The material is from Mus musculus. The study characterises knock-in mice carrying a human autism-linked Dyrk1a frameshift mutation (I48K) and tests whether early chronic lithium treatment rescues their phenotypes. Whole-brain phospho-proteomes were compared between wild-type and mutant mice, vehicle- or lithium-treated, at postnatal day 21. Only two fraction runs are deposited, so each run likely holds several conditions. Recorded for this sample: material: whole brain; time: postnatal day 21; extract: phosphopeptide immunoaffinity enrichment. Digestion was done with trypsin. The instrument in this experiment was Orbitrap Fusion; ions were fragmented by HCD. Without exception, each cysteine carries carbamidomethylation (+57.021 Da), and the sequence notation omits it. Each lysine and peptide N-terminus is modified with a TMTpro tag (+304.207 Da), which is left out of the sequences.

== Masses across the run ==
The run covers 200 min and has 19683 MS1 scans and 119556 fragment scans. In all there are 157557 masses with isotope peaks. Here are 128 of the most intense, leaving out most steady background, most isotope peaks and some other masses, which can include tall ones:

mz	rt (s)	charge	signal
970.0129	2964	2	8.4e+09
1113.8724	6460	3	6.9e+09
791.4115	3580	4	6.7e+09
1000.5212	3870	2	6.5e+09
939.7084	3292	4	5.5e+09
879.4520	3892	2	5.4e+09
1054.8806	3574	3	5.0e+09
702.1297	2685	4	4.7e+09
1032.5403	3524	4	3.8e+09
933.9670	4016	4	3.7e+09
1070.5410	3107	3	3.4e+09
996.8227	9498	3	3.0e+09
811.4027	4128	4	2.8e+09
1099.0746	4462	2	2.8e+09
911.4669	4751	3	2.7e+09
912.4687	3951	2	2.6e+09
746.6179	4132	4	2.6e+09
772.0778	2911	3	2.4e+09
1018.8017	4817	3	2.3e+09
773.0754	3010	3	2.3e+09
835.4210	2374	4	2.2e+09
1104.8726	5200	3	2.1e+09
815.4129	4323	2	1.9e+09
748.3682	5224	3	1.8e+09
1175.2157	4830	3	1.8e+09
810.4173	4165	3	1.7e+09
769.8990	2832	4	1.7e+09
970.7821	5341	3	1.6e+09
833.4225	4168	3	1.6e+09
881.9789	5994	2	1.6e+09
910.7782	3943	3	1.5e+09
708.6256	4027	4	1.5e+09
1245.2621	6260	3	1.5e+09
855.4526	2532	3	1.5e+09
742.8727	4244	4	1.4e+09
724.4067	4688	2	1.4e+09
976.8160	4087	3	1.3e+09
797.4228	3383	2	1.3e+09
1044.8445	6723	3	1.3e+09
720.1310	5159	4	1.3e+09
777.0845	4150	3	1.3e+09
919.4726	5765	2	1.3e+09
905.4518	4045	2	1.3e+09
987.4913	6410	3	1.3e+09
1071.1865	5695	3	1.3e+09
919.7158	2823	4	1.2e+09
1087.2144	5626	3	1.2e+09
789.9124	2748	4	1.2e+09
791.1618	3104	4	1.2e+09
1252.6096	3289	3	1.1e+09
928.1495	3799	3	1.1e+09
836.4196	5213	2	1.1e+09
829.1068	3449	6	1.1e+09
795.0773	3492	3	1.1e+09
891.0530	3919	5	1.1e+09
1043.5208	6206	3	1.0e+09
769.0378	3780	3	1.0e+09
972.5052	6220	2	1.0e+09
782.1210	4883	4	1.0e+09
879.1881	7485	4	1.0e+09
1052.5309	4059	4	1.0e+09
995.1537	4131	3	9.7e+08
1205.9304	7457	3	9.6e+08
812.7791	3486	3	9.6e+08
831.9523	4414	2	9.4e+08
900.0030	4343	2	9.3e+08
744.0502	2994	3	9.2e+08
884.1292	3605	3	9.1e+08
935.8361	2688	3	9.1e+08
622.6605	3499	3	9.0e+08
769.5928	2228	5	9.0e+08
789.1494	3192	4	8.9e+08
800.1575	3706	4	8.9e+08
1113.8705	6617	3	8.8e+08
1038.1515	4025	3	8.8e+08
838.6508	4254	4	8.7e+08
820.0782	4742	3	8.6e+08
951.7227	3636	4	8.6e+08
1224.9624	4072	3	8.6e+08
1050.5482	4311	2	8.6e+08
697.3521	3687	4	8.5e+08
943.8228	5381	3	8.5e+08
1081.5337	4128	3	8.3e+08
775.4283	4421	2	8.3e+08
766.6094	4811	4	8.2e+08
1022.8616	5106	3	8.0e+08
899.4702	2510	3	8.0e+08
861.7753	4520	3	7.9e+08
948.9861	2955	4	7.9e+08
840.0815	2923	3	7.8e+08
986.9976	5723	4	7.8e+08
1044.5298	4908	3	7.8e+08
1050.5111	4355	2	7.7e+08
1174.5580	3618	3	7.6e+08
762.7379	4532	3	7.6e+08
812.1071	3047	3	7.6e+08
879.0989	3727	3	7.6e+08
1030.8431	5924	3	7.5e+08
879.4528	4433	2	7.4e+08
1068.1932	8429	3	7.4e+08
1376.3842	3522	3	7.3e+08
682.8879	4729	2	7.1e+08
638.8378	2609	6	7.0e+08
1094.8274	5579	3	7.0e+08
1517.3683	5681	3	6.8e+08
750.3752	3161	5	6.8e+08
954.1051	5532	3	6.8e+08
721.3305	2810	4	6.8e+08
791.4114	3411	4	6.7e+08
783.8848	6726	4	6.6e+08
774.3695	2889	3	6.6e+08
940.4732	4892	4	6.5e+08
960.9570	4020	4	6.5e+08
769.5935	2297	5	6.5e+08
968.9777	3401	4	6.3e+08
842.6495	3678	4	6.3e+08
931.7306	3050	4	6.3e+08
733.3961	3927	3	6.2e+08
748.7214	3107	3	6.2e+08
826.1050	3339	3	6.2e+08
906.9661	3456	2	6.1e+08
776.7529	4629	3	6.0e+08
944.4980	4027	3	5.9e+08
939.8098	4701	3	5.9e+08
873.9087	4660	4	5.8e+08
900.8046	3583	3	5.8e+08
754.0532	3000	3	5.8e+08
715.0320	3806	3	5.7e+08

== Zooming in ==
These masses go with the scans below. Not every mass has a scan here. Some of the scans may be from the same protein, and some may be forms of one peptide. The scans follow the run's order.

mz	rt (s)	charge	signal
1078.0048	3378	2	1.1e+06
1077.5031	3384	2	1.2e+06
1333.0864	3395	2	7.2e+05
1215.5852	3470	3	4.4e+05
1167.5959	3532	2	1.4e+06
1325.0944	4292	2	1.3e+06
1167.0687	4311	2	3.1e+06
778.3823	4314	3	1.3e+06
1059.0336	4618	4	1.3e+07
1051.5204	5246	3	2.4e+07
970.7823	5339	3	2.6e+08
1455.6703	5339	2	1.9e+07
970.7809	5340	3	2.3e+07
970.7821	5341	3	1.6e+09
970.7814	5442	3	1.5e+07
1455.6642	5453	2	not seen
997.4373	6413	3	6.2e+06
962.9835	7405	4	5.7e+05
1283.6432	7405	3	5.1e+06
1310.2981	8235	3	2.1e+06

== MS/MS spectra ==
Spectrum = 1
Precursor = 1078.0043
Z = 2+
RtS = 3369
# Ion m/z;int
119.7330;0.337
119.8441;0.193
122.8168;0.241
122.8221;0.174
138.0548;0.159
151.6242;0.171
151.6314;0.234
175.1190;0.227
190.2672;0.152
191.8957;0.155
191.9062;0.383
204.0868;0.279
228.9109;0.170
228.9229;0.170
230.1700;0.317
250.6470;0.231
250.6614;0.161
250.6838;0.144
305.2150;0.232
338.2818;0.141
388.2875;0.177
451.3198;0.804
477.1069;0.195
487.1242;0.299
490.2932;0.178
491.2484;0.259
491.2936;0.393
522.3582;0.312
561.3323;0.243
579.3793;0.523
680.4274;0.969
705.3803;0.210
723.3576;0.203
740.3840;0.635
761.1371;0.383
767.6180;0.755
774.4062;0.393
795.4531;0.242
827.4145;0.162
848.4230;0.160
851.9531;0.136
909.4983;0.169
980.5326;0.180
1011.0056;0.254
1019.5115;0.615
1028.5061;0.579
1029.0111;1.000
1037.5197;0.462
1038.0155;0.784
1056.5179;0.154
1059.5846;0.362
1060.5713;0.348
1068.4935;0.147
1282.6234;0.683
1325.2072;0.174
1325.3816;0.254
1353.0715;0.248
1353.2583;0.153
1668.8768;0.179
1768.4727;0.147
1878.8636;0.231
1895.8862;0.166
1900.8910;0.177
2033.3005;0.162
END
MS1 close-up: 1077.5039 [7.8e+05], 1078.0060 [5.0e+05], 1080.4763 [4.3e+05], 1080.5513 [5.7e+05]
Peak assignments: 175.1190 -> y1, 305.2150 -> tag ion, 490.2932 -> b3, 561.3323 -> b4, 705.3803 -> b6, 723.3576 -> y7-NH3, 740.3840 -> y7, 774.4062 -> b7-H3PO4, 827.4145 -> y8, 1028.5061 -> parent-H3PO4 2+, 1029.0111 -> parent-H3PO4 2+ isotope, 1056.5179 -> y10, 1068.4935 -> parent-H2O 2+, 1282.6234 -> y12
Suggested sequence: GGAAGSS(+79.97)PEQTSPPGGAWR picked at isotope +1 85% / another sequence or form 15%

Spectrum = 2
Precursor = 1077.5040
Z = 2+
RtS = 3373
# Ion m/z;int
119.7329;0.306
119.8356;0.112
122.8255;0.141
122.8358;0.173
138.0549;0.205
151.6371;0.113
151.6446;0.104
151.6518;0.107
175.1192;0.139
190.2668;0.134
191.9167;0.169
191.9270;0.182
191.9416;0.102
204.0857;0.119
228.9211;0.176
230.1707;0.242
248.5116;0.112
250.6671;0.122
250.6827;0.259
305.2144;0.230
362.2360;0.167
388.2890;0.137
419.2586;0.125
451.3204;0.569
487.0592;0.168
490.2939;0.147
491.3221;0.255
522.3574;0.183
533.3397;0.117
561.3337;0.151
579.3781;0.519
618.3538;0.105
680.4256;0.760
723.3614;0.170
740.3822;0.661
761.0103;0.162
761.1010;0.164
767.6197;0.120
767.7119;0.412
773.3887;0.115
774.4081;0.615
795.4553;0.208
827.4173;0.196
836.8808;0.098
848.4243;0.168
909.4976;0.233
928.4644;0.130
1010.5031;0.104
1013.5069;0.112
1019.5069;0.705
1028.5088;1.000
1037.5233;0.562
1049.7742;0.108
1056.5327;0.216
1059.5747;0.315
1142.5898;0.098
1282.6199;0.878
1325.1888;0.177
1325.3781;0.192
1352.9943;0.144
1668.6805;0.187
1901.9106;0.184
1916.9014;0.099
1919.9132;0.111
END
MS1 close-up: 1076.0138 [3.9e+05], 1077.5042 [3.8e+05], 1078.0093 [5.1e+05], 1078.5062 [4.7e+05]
Peak assignments: 175.1192 -> y1, 305.2144 -> tag ion, 362.2360 -> b1, 419.2586 -> b2, 490.2939 -> b3, 533.3397 -> a4, 561.3337 -> b4, 618.3538 -> b5, 723.3614 -> y7-NH3, 740.3822 -> y7, 774.4081 -> b7-H3PO4, 827.4173 -> y8, 928.4644 -> y9, 1028.5088 -> parent-H3PO4 2+, 1056.5327 -> y10, 1282.6199 -> y12
Suggested sequence: GGAAGSS(+79.97)PEQTSPPGGAWR 70% / GGAAGS(+79.97)SPEQTSPPGGAWR 30%
The site of the modification is ambiguous.

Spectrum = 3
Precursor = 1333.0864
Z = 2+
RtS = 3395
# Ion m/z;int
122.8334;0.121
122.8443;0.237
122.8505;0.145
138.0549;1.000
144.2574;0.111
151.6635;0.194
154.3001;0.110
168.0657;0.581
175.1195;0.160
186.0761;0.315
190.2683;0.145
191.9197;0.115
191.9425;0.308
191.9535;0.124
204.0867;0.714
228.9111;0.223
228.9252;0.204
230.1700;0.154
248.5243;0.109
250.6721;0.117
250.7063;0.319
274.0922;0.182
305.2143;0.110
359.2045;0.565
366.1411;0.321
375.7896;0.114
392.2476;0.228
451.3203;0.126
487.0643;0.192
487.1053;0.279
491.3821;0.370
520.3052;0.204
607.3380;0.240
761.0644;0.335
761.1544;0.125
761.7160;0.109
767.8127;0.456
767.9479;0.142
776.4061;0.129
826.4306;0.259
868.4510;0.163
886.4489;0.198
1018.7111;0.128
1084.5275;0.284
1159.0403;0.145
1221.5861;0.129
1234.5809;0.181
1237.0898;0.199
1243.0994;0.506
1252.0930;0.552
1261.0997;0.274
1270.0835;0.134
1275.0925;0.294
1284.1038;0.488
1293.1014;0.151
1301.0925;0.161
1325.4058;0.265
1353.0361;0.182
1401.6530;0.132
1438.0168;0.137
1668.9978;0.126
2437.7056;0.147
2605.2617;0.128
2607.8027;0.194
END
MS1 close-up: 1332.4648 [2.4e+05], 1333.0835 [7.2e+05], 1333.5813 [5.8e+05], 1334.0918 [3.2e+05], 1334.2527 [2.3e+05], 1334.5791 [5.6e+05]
Peak assignments: 175.1195 -> y1, 305.2143 -> tag ion, 359.2045 -> y3, 392.2476 -> b1, 520.3052 -> b2, 607.3380 -> b3, 868.4510 -> b5, 1084.5275 -> b7, 1284.1038 -> parent-H3PO4 2+, 1301.0925 -> parent-CH4SO 2+
Suggested sequence: SQSFNTDTTTSGISSM(+15.99)SSS(+79.97)PSR 35% / SQSFNTDT(+79.97)TTSGISSM(+15.99)SSSPSR 15% / SQSFNTDTTTS(+79.97)GISSM(+15.99)SSSPSR 5% / SQSFNTDTT(+79.97)TSGISSM(+15.99)SSSPSR 5% / another sequence or form 40%
The site of the modification is ambiguous.

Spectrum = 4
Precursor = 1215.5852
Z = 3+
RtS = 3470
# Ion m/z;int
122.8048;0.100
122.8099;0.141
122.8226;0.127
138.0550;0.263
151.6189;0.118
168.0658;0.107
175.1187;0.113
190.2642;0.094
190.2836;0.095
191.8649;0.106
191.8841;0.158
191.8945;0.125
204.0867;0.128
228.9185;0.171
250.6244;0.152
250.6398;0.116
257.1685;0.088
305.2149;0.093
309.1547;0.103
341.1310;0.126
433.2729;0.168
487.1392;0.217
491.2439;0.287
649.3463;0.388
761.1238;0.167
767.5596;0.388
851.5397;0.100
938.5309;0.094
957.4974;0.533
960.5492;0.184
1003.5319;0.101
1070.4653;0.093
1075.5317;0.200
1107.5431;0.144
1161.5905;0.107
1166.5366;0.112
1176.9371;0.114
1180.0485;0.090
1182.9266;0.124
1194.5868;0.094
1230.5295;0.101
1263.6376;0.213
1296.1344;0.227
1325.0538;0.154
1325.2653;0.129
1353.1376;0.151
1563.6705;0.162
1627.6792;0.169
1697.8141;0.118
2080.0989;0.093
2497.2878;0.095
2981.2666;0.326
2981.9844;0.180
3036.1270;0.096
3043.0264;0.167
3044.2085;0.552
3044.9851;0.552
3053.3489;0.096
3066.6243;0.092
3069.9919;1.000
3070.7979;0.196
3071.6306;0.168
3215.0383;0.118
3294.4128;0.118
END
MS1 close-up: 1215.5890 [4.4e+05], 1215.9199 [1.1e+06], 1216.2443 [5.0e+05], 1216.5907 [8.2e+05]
Peak assignments: 175.1187 -> y1, 305.2149 -> tag ion, 433.2729 -> b1, 649.3463 -> b3, 957.4974 -> b6, 960.5492 -> b13-H3PO4 2+, 1075.5317 -> y17-CH4SO 2+, 1107.5431 -> y17 2+, 1182.9266 -> parent-H3PO4 3+, 1230.5295 -> y10, 1563.6705 -> y14-CH4SO, 1627.6792 -> y14
Suggested sequence: QESPPNPPIS(+79.97)PGKPANDTNSNNNM(+15.99)TYR 90%

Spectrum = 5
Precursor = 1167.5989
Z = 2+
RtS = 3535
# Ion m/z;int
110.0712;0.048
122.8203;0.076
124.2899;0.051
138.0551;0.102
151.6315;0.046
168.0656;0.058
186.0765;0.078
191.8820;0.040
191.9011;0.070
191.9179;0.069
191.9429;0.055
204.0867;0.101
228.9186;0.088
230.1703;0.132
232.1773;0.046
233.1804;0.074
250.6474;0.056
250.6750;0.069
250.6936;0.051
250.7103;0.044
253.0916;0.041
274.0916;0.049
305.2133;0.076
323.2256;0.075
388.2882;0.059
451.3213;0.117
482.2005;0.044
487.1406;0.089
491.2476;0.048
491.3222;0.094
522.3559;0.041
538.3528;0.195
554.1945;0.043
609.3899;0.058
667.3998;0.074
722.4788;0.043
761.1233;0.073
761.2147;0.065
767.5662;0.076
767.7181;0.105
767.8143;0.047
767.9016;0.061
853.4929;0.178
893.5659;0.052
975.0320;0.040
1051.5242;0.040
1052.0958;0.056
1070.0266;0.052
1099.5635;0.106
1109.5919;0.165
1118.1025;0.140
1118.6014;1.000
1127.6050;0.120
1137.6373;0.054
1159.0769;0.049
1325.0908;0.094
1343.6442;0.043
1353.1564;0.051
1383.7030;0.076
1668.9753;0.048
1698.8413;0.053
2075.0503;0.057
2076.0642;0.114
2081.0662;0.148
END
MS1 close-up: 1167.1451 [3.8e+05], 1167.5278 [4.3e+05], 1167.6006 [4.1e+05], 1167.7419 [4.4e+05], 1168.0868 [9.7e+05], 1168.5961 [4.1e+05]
Peak assignments: 305.2133 -> tag ion, 451.3213 -> y1, 538.3528 -> y2, 667.3998 -> y3, 853.4929 -> y5, 893.5659 -> b3-H3PO4, 1099.5635 -> y7, 1118.6014 -> parent-H3PO4 2+, 1137.6373 -> b5-H3PO4, 1159.0769 -> parent-NH3 2+, 1343.6442 -> y9, 1383.7030 -> b7-H3PO4, 1698.8413 -> b10-H3PO4
Suggested sequence: SKS(+79.97)EDMDSVESK 65% / S(+79.97)KSEDMDSVESK 35%
The site of the modification is ambiguous.

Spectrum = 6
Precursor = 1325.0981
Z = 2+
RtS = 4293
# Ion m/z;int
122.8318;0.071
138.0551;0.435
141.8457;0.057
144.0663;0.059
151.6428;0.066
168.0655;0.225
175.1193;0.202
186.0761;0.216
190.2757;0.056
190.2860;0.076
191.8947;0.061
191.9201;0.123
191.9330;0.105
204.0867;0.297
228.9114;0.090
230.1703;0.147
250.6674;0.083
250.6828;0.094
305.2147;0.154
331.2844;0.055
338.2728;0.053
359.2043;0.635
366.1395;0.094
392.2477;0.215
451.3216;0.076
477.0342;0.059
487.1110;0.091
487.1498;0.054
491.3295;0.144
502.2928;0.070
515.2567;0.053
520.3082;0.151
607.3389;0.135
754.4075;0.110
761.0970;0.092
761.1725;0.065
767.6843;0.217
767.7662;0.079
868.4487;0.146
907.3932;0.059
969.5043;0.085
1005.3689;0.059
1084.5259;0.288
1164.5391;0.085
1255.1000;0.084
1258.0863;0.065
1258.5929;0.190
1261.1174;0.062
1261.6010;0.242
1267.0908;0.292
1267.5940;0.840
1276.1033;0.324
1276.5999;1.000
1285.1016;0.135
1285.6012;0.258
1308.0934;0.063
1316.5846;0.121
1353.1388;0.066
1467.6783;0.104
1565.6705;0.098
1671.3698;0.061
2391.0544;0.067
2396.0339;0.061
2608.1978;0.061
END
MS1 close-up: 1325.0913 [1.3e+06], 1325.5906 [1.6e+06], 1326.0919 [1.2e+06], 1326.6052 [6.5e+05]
Peak assignments: 175.1193 -> y1, 305.2147 -> tag ion, 359.2043 -> y3, 392.2477 -> b1, 502.2928 -> b2-H2O, 515.2567 -> y5-H3PO4, 520.3082 -> b2, 607.3389 -> b3, 754.4075 -> b4, 868.4487 -> b5, 907.3932 -> y9-H3PO4, 969.5043 -> b6, 1005.3689 -> y9, 1084.5259 -> b7, 1164.5391 -> y12-H3PO4, 1276.1033 -> parent-H3PO4 2+, 1316.5846 -> parent-NH3 2+, 1467.6783 -> y15-H3PO4
Suggested sequence: SQSFNTDTTTSGISSMSSS(+79.97)PSR 85% / SQSFNTDTTTSGISSMSS(+79.97)SPSR 10%
The site of the modification is ambiguous.

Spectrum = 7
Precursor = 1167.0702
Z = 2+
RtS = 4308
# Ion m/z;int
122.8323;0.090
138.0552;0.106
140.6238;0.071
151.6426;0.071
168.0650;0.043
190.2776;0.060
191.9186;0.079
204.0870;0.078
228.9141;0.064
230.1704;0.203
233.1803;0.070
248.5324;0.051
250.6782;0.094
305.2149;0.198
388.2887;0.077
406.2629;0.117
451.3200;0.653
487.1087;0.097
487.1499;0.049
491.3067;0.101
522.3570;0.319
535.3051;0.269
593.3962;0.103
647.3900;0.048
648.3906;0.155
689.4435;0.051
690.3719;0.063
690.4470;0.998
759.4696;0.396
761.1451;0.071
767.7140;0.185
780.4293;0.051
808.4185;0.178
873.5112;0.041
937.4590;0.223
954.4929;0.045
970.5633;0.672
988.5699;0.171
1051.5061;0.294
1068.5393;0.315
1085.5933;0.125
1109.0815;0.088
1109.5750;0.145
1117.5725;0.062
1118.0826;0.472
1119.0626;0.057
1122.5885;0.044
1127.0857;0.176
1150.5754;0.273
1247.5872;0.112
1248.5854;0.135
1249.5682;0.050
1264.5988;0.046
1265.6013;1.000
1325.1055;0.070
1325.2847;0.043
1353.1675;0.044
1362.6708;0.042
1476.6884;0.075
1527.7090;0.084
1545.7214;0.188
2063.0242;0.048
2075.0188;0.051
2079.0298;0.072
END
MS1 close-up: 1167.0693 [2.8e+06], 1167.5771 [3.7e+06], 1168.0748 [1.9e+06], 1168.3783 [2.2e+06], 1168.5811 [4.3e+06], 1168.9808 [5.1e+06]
Peak assignments: 305.2149 -> tag ion, 406.2629 -> b1, 451.3200 -> y1, 522.3570 -> y2, 535.3051 -> b2, 593.3962 -> y3, 648.3906 -> b3, 690.4470 -> y4, 759.4696 -> y5-H3PO4, 780.4293 -> a4, 808.4185 -> b4, 873.5112 -> y6-H3PO4, 937.4590 -> b5, 970.5633 -> y7-H3PO4, 1051.5061 -> b6, 1068.5393 -> y7, 1085.5933 -> y8-H3PO4, 1118.0826 -> parent-H3PO4 2+, 1150.5754 -> b7, 1247.5872 -> b8-H2O, 1248.5854 -> b8-NH3, 1265.6013 -> b8, 1476.6884 -> b10, 1545.7214 -> b11-H3PO4
Suggested sequence: TELCENVDPNS(+79.97)PAAK 99%

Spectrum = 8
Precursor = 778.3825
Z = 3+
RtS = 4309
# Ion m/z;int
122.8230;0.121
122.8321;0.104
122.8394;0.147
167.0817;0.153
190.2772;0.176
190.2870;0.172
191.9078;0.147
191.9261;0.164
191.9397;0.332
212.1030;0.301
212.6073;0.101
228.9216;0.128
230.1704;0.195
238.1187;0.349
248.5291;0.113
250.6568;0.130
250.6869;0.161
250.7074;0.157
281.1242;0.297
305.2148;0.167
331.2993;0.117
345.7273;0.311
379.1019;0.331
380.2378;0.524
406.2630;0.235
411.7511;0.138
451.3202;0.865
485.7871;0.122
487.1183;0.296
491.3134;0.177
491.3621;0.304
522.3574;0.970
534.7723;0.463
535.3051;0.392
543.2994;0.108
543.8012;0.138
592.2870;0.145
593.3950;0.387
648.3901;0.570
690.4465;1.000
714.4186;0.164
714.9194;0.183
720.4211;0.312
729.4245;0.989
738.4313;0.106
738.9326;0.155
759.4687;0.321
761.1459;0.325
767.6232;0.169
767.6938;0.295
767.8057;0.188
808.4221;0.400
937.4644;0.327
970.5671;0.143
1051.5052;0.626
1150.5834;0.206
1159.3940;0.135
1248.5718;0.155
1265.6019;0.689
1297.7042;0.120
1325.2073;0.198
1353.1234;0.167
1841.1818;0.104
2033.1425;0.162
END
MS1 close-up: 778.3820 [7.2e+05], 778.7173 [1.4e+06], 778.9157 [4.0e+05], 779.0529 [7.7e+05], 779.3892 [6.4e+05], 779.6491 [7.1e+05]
The same neutral mass as scan 7, at another charge and at about the same time. The peaks in common include scan 7's b5, b6, b7, b8, y1, y2, y3 and y4.
Peak assignments: 212.1030 -> internal PN, 305.2148 -> tag ion, 345.7273 -> y4 2+, 379.1019 -> internal PNS(+79.97), 380.2378 -> y5-H3PO4 2+, 406.2630 -> b1, 451.3202 -> y1, 485.7871 -> y7-H3PO4 2+, 522.3574 -> y2, 534.7723 -> y7 2+, 535.3051 -> b2, 543.2994 -> y8-H3PO4 2+, 543.8012 -> y8-H3PO4 2+ isotope, 592.2870 -> y8 2+, 593.3950 -> y3, 648.3901 -> b3, 690.4465 -> y4, 759.4687 -> y5-H3PO4, 808.4221 -> b4, 937.4644 -> b5, 970.5671 -> y7-H3PO4, 1051.5052 -> b6, 1150.5834 -> b7, 1248.5718 -> b8-NH3, 1265.6019 -> b8
Suggested sequence: TELCENVDPNS(+79.97)PAAK 99%

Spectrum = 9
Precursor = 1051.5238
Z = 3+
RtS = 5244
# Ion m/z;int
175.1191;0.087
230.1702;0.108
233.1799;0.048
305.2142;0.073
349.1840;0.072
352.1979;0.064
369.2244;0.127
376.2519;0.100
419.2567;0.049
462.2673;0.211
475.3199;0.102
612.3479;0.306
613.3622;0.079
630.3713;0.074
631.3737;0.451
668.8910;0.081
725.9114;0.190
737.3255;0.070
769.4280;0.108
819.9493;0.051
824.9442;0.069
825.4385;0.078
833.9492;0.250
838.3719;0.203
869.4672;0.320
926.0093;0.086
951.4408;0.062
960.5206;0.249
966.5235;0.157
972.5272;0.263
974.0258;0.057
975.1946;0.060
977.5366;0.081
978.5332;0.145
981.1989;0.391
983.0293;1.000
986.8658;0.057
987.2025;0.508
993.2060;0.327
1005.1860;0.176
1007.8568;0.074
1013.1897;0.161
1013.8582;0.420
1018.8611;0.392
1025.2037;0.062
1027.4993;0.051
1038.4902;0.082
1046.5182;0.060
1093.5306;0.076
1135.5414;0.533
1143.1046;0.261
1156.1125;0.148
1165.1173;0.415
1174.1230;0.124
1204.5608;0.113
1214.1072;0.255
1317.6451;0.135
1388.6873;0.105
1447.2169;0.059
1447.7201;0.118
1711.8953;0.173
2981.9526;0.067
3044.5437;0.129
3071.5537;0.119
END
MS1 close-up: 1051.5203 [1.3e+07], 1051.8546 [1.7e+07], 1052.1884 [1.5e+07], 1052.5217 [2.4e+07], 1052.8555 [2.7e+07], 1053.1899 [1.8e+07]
Peak assignments: 175.1191 -> y1, 305.2142 -> tag ion, 349.1840 -> y3, 419.2567 -> b1, 462.2673 -> y4, 612.3479 -> b5 2+, 668.8910 -> b6 2+, 725.9114 -> b7 2+, 737.3255 -> y6, 769.4280 -> b8 2+, 824.9442 -> b9-H2O 2+, 825.4385 -> b9-NH3 2+, 833.9492 -> b9 2+, 838.3719 -> y7, 869.4672 -> b10 2+, 926.0093 -> b11 2+, 960.5206 -> b12-H3PO4 2+, 1018.8611 -> parent-H3PO4 3+, 1038.4902 -> y9, 1135.5414 -> y10, 1204.5608 -> y11-H3PO4, 1317.6451 -> y12-H3PO4, 1388.6873 -> y13-H3PO4
Suggested sequence: NKQEDLNSEALS(+79.97)PSITCDLSSR 99%

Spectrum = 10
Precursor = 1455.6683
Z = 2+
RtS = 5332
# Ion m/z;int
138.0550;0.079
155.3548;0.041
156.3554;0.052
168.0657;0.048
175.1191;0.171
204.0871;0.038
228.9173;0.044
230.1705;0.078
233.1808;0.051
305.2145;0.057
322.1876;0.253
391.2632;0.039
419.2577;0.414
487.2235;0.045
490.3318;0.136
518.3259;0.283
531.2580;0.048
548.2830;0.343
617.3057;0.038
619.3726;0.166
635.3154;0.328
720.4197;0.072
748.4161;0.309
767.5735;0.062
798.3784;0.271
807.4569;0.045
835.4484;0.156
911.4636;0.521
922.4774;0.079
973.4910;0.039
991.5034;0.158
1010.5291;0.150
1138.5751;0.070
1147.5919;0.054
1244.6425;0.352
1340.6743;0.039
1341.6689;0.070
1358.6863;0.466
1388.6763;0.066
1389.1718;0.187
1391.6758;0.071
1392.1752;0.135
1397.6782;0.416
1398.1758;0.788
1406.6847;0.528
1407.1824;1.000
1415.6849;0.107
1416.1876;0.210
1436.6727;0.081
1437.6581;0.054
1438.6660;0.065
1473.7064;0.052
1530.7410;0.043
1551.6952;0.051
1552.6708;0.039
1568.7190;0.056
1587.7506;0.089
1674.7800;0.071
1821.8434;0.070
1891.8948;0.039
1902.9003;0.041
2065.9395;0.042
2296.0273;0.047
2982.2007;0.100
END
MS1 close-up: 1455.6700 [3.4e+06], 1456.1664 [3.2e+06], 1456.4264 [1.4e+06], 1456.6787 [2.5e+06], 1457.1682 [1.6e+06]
Peak assignments: 175.1191 -> y1, 305.2145 -> tag ion, 322.1876 -> y2, 391.2632 -> a1, 419.2577 -> b1, 490.3318 -> a2, 518.3259 -> b2, 531.2580 -> y4-NH3, 548.2830 -> y4, 617.3057 -> y5-H2O, 619.3726 -> b3, 635.3154 -> y5, 720.4197 -> a4, 748.4161 -> b4, 798.3784 -> y6, 807.4569 -> a5, 835.4484 -> b5, 911.4636 -> y7, 922.4774 -> b6, 991.5034 -> b7-H3PO4, 1010.5291 -> y8, 1138.5751 -> b8-H3PO4, 1147.5919 -> y9, 1244.6425 -> y10, 1340.6743 -> y11-H2O, 1341.6689 -> y11-NH3, 1358.6863 -> y11, 1406.6847 -> parent-H3PO4 2+, 1407.1824 -> parent-H3PO4 2+ isotope, 1473.7064 -> y12, 1530.7410 -> y13, 1568.7190 -> b13-H3PO4, 1587.7506 -> y14, 1674.7800 -> y15, 1821.8434 -> y16
Suggested sequence: NVTESSS(+79.97)FSGGDNPHVLYSPEFR 95%

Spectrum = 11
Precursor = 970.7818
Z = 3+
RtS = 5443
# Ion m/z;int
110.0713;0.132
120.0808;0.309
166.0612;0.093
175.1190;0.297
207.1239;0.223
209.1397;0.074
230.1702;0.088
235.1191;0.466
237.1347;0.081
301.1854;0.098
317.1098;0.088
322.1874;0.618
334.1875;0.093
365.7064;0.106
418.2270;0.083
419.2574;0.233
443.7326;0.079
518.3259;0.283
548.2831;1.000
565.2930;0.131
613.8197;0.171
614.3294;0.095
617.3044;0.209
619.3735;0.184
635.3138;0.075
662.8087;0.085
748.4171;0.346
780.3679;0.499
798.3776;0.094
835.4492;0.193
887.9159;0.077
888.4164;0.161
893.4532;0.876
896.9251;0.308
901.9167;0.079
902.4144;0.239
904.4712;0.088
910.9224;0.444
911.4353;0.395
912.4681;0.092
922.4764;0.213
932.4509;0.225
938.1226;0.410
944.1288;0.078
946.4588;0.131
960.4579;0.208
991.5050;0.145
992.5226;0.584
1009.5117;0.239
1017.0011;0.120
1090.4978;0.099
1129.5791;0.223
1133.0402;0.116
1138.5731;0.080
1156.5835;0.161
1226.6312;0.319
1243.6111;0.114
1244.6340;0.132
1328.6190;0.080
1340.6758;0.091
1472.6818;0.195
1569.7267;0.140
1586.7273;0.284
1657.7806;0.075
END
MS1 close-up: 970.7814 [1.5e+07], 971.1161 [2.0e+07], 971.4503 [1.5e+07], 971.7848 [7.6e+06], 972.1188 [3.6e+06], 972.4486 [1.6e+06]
Same neutral mass as scan 10, at another charge, but 2 min later. A modification may sit on another residue here, which would move the fragments between the two sites. The peaks in common include scan 10's b2, b3, b4, b5, b6, y1, y2 and y4.
Peak assignments: 110.0713 -> imm H, 120.0808 -> imm F, 175.1190 -> y1, 207.1239 -> internal PH-CO, 209.1397 -> internal HV-CO, 235.1191 -> internal PH, 237.1347 -> internal HV, 317.1098 -> internal SGGD, 322.1874 -> y2, 334.1875 -> internal PHV, 419.2574 -> b1, 518.3259 -> b2, 548.2831 -> y4, 565.2930 -> y9-H3PO4 2+, 613.8197 -> y10-H3PO4 2+, 617.3044 -> y5-H3PO4, 619.3735 -> b3, 662.8087 -> y10 2+, 748.4171 -> b4, 780.3679 -> y6-H3PO4, 835.4492 -> b5, 893.4532 -> y7-H3PO4, 901.9167 -> b15-H2O 2+, 902.4144 -> b15-NH3 2+, 904.4712 -> b6-H2O, 910.9224 -> b15 2+, 922.4764 -> b6, 938.1226 -> parent-H3PO4 3+, 960.4579 -> b16 2+, 991.5050 -> b7-H2O, 992.5226 -> y8-H3PO4, 1009.5117 -> b7, 1017.0011 -> b17 2+, 1090.4978 -> y8, 1129.5791 -> y9-H3PO4, 1133.0402 -> b19-H3PO4 2+, 1138.5731 -> b8-H2O, 1156.5835 -> b8, 1226.6312 -> y10-H3PO4, 1243.6111 -> b9, 1340.6758 -> y11-H3PO4, 1472.6818 -> b12, 1586.7273 -> b13
Suggested sequence: NVTESSSFSGGDNPHVLYS(+79.97)PEFR 99%

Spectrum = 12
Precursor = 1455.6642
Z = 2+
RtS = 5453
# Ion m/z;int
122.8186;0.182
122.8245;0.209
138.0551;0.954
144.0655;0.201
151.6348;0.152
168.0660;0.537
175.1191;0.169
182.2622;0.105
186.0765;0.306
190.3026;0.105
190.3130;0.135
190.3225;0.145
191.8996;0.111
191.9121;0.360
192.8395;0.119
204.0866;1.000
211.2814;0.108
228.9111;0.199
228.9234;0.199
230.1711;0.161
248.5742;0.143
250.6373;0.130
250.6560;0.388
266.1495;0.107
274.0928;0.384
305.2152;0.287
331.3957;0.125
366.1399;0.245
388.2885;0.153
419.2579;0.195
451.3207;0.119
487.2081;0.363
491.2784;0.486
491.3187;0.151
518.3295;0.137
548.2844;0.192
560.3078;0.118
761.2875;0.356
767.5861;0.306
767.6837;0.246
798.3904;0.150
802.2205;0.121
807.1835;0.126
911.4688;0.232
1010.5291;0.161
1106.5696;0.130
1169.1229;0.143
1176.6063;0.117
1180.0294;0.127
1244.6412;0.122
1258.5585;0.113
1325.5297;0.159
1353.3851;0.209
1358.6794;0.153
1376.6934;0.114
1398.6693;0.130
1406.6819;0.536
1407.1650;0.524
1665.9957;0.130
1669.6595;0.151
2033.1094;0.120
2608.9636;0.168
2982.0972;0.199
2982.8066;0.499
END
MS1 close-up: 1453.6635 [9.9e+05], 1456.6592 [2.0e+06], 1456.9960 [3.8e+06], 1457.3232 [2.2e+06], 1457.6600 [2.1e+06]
The same precursor as scan 10, but 2 min later. A modification may sit on another residue here, which would move the fragments between the two sites. The peaks in common include that scan's b2, y1, y4, y6, y7, y8, y10 and y11.
Peak assignments: 175.1191 -> y1, 305.2152 -> tag ion, 419.2579 -> b1, 518.3295 -> b2, 548.2844 -> y4, 798.3904 -> y6, 911.4688 -> y7, 1010.5291 -> y8, 1244.6412 -> y10, 1358.6794 -> y11, 1406.6819 -> parent-H3PO4 2+
Suggested sequence: NVT(+79.97)ESSSFSGGDNPHVLYSPEFR 55% / NVTES(+79.97)SSFSGGDNPHVLYSPEFR 25% / NVTESS(+79.97)SFSGGDNPHVLYSPEFR 5% / another sequence or form 15%
The site of the modification is ambiguous.

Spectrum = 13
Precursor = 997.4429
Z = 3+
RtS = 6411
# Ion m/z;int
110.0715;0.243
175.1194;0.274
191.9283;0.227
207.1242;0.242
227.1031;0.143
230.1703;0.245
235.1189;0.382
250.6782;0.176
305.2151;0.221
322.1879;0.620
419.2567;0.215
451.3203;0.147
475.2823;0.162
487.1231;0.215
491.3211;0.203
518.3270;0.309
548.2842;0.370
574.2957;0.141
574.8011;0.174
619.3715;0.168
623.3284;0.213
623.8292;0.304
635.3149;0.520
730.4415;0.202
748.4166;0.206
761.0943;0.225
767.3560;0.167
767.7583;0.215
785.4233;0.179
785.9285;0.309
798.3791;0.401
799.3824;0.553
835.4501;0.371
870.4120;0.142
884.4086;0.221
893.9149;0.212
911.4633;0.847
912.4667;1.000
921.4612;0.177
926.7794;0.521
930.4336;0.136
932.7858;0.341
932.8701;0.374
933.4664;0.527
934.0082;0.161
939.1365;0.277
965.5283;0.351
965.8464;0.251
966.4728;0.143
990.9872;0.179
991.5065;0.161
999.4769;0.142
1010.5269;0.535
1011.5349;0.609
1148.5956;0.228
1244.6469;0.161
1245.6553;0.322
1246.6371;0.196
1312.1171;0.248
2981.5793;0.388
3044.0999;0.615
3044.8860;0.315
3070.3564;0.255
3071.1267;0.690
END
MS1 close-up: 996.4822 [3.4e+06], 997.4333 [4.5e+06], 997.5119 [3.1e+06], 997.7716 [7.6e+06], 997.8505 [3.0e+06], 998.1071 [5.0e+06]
Peak assignments: 110.0715 -> imm H, 175.1194 -> y1, 305.2151 -> tag ion, 322.1879 -> y2, 419.2567 -> b1, 518.3270 -> b2, 548.2842 -> y4, 574.2957 -> y9 2+, 574.8011 -> y9 2+ isotope, 619.3715 -> b3, 635.3149 -> y5, 748.4166 -> b4, 798.3791 -> y6, 835.4501 -> b5, 911.4633 -> y7, 991.5065 -> b7-H3PO4, 1010.5269 -> y8, 1011.5349 -> y8 isotope, 1244.6469 -> y10
Suggested sequence: NVTESS(+79.97)SFS(+79.97)GGDNPHVLYSPEFR 45% / NVTESSS(+79.97)FS(+79.97)GGDNPHVLYSPEFR 45% / NVTESS(+79.97)S(+79.97)FSGGDNPHVLYSPEFR 5%
The site of the modification is ambiguous.

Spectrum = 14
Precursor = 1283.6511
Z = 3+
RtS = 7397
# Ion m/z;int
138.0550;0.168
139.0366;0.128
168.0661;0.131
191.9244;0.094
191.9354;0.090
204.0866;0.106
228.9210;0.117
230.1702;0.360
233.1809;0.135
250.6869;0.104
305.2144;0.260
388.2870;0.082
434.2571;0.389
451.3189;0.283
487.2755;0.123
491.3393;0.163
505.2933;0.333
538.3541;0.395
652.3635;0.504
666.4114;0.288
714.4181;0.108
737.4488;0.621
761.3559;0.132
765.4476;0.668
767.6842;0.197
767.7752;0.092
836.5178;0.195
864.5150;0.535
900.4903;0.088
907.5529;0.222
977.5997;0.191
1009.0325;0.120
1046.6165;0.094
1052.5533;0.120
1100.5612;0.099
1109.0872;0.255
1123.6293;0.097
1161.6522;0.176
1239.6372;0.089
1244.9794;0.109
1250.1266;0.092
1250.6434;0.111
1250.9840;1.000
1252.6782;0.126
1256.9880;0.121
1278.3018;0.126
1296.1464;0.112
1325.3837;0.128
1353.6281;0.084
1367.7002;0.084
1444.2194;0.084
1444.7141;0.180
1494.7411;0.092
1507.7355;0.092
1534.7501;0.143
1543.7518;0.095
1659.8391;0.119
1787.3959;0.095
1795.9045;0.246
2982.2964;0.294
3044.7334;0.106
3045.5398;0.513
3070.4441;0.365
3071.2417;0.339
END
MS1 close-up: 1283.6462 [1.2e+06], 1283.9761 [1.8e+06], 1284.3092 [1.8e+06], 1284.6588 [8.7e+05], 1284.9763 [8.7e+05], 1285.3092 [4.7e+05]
Peak assignments: 305.2144 -> tag ion, 434.2571 -> b1, 451.3189 -> y1, 505.2933 -> b2, 538.3541 -> y2, 652.3635 -> b3, 666.4114 -> y3, 737.4488 -> y4, 765.4476 -> b4, 836.5178 -> y5, 864.5150 -> b5, 907.5529 -> y6, 977.5997 -> b6, 1009.0325 -> y13 2+, 1046.6165 -> b7-H3PO4, 1052.5533 -> y14 2+, 1109.0872 -> y15 2+, 1123.6293 -> y8, 1161.6522 -> b8-H3PO4, 1250.1266 -> b17-H3PO4 2+, 1250.9840 -> parent-H3PO4 3+, 1252.6782 -> y9, 1367.7002 -> y10, 1444.2194 -> y21-H3PO4 2+, 1444.7141 -> y21-H3PO4 2+ isotope, 1507.7355 -> b22-H3PO4 2+, 1534.7501 -> b11-H3PO4
Suggested sequence: EAFLVLS(+79.97)DEEDLSCGKDESEAVAQSK 90%

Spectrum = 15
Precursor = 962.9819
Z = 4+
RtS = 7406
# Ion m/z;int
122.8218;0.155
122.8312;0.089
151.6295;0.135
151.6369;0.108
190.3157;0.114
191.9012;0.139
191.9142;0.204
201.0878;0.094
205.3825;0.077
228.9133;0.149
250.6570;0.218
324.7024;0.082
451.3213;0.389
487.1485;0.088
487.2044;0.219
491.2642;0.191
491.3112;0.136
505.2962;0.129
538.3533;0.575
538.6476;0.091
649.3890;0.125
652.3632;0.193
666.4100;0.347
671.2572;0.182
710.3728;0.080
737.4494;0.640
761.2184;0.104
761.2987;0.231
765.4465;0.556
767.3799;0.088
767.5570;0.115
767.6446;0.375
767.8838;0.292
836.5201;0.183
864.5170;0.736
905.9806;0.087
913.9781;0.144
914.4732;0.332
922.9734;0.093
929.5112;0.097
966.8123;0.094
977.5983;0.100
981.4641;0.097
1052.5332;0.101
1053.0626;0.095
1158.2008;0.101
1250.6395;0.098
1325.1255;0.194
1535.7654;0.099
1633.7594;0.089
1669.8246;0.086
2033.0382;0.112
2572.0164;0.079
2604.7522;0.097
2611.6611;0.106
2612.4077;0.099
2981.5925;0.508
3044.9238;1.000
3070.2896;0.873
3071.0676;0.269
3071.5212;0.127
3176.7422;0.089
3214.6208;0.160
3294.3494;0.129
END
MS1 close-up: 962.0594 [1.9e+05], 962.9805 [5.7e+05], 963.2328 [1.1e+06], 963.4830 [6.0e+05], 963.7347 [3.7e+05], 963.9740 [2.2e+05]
The same neutral mass as scan 14, at another charge and at about the same time. The peaks in common include that scan's b4, b5, b6, y1, y2, y3, y4 and y5.
Peak assignments: 324.7024 -> y3-H2O 2+, 451.3213 -> y1, 487.2044 -> internal EEDL, 505.2962 -> b2, 538.3533 -> y2, 649.3890 -> y3-NH3, 652.3632 -> b3, 666.4100 -> y3, 737.4494 -> y4, 765.4465 -> b4, 836.5201 -> y5, 864.5170 -> b5, 977.5983 -> b6
Suggested sequence: EAFLVLS(+79.97)DEEDLSCGKDESEAVAQSK 90%

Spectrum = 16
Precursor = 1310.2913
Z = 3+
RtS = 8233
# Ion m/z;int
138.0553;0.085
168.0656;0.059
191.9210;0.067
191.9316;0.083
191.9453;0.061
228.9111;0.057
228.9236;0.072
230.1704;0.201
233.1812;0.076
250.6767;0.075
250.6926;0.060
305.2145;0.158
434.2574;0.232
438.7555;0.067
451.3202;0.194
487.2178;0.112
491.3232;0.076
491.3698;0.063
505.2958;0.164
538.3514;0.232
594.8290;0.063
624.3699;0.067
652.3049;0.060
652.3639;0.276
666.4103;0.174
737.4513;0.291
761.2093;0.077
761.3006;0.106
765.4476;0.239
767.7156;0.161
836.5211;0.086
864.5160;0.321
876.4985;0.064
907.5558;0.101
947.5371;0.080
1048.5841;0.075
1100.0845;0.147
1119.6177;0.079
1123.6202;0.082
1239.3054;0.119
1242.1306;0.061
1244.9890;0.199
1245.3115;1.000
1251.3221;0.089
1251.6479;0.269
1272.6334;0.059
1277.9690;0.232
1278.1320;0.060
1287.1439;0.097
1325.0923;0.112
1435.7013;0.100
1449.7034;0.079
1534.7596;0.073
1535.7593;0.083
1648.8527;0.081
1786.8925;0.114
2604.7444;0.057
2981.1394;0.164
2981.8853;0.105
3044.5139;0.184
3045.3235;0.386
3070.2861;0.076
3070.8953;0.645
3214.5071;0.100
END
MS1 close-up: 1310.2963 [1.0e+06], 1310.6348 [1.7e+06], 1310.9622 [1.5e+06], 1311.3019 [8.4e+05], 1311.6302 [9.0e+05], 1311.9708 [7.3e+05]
Against scan 14, the neutral mass is about 79.92 Da heavier. Shared peaks include scan 14's b5, y1, y2, y3, y4, y5, y6 and y8.
Peak assignments: 305.2145 -> tag ion, 434.2574 -> b1, 451.3202 -> y1, 505.2958 -> b2, 538.3514 -> y2, 624.3699 -> a3, 652.3639 -> b3, 666.4103 -> y3, 737.4513 -> y4, 765.4476 -> b4, 836.5211 -> y5, 864.5160 -> b5, 907.5558 -> y6, 1100.0845 -> y15-H3PO4 2+, 1123.6202 -> y8, 1534.7596 -> b11-H3PO4, 1535.7593 -> b11-H3PO4 isotope
Suggested sequence: EAFLVLS(+79.97)DEEDLS(+79.97)CGKDESEAVAQSK 90% / EAFLVLS(+79.97)DEEDLSCGKDES(+79.97)EAVAQSK 5%
The site of the modification is ambiguous.

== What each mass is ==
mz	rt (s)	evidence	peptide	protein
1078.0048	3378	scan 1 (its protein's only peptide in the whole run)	GGAAGSS(+79.97)PEQTSPPGGAWR picked at isotope +1	Mapkapk2 (rests on one peptide)
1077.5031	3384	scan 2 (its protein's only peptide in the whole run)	GGAAGSS(+79.97)PEQTSPPGGAWR (site uncertain)	Mapkapk2 (rests on one peptide)
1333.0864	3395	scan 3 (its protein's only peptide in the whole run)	SQSFNTDTTTSGISSM(+15.99)SSS(+79.97)PSR (only a guess)	Rictor, if the peptide is right (rests on one peptide)
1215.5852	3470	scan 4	QESPPNPPIS(+79.97)PGKPANDTNSNNNM(+15.99)TYR	Atf7ip
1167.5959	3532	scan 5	SKS(+79.97)EDMDSVESK (site uncertain)	Atf7ip
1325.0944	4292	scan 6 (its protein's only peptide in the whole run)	SQSFNTDTTTSGISSMSSS(+79.97)PSR (site uncertain)	Rictor (rests on one peptide)
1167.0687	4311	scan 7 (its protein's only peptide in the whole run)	TELCENVDPNS(+79.97)PAAK	Grm7 (rests on one peptide)
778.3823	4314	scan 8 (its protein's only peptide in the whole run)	TELCENVDPNS(+79.97)PAAK	Grm7 (rests on one peptide)
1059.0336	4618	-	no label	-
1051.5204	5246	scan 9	NKQEDLNSEALS(+79.97)PSITCDLSSR	Atf7ip
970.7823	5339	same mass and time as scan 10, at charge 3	NVTESSS(+79.97)FSGGDNPHVLYSPEFR	Mag
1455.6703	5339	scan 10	NVTESSS(+79.97)FSGGDNPHVLYSPEFR	Mag
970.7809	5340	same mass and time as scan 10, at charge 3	NVTESSS(+79.97)FSGGDNPHVLYSPEFR	Mag
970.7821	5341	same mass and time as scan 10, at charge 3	NVTESSS(+79.97)FSGGDNPHVLYSPEFR	Mag
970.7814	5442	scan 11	NVTESSSFSGGDNPHVLYS(+79.97)PEFR	Mag
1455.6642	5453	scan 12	NVT(+79.97)ESSSFSGGDNPHVLYSPEFR (site uncertain)	Mag
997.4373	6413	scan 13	NVTESS(+79.97)SFS(+79.97)GGDNPHVLYSPEFR (site uncertain)	Mag
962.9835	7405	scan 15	EAFLVLS(+79.97)DEEDLSCGKDESEAVAQSK	Atf7ip
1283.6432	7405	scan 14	EAFLVLS(+79.97)DEEDLSCGKDESEAVAQSK	Atf7ip
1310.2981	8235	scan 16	EAFLVLS(+79.97)DEEDLS(+79.97)CGKDESEAVAQSK (site uncertain)	Atf7ip

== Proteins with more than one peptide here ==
- Scans 4, 5, 9, 14, 15 and 16: 4 peptides of Activating transcription factor 7-interacting protein 1 (Atf7ip, Q7TT18). These scans cover residues 101-122, 527-552, 591-602 and 698-724 of its 1306 residues.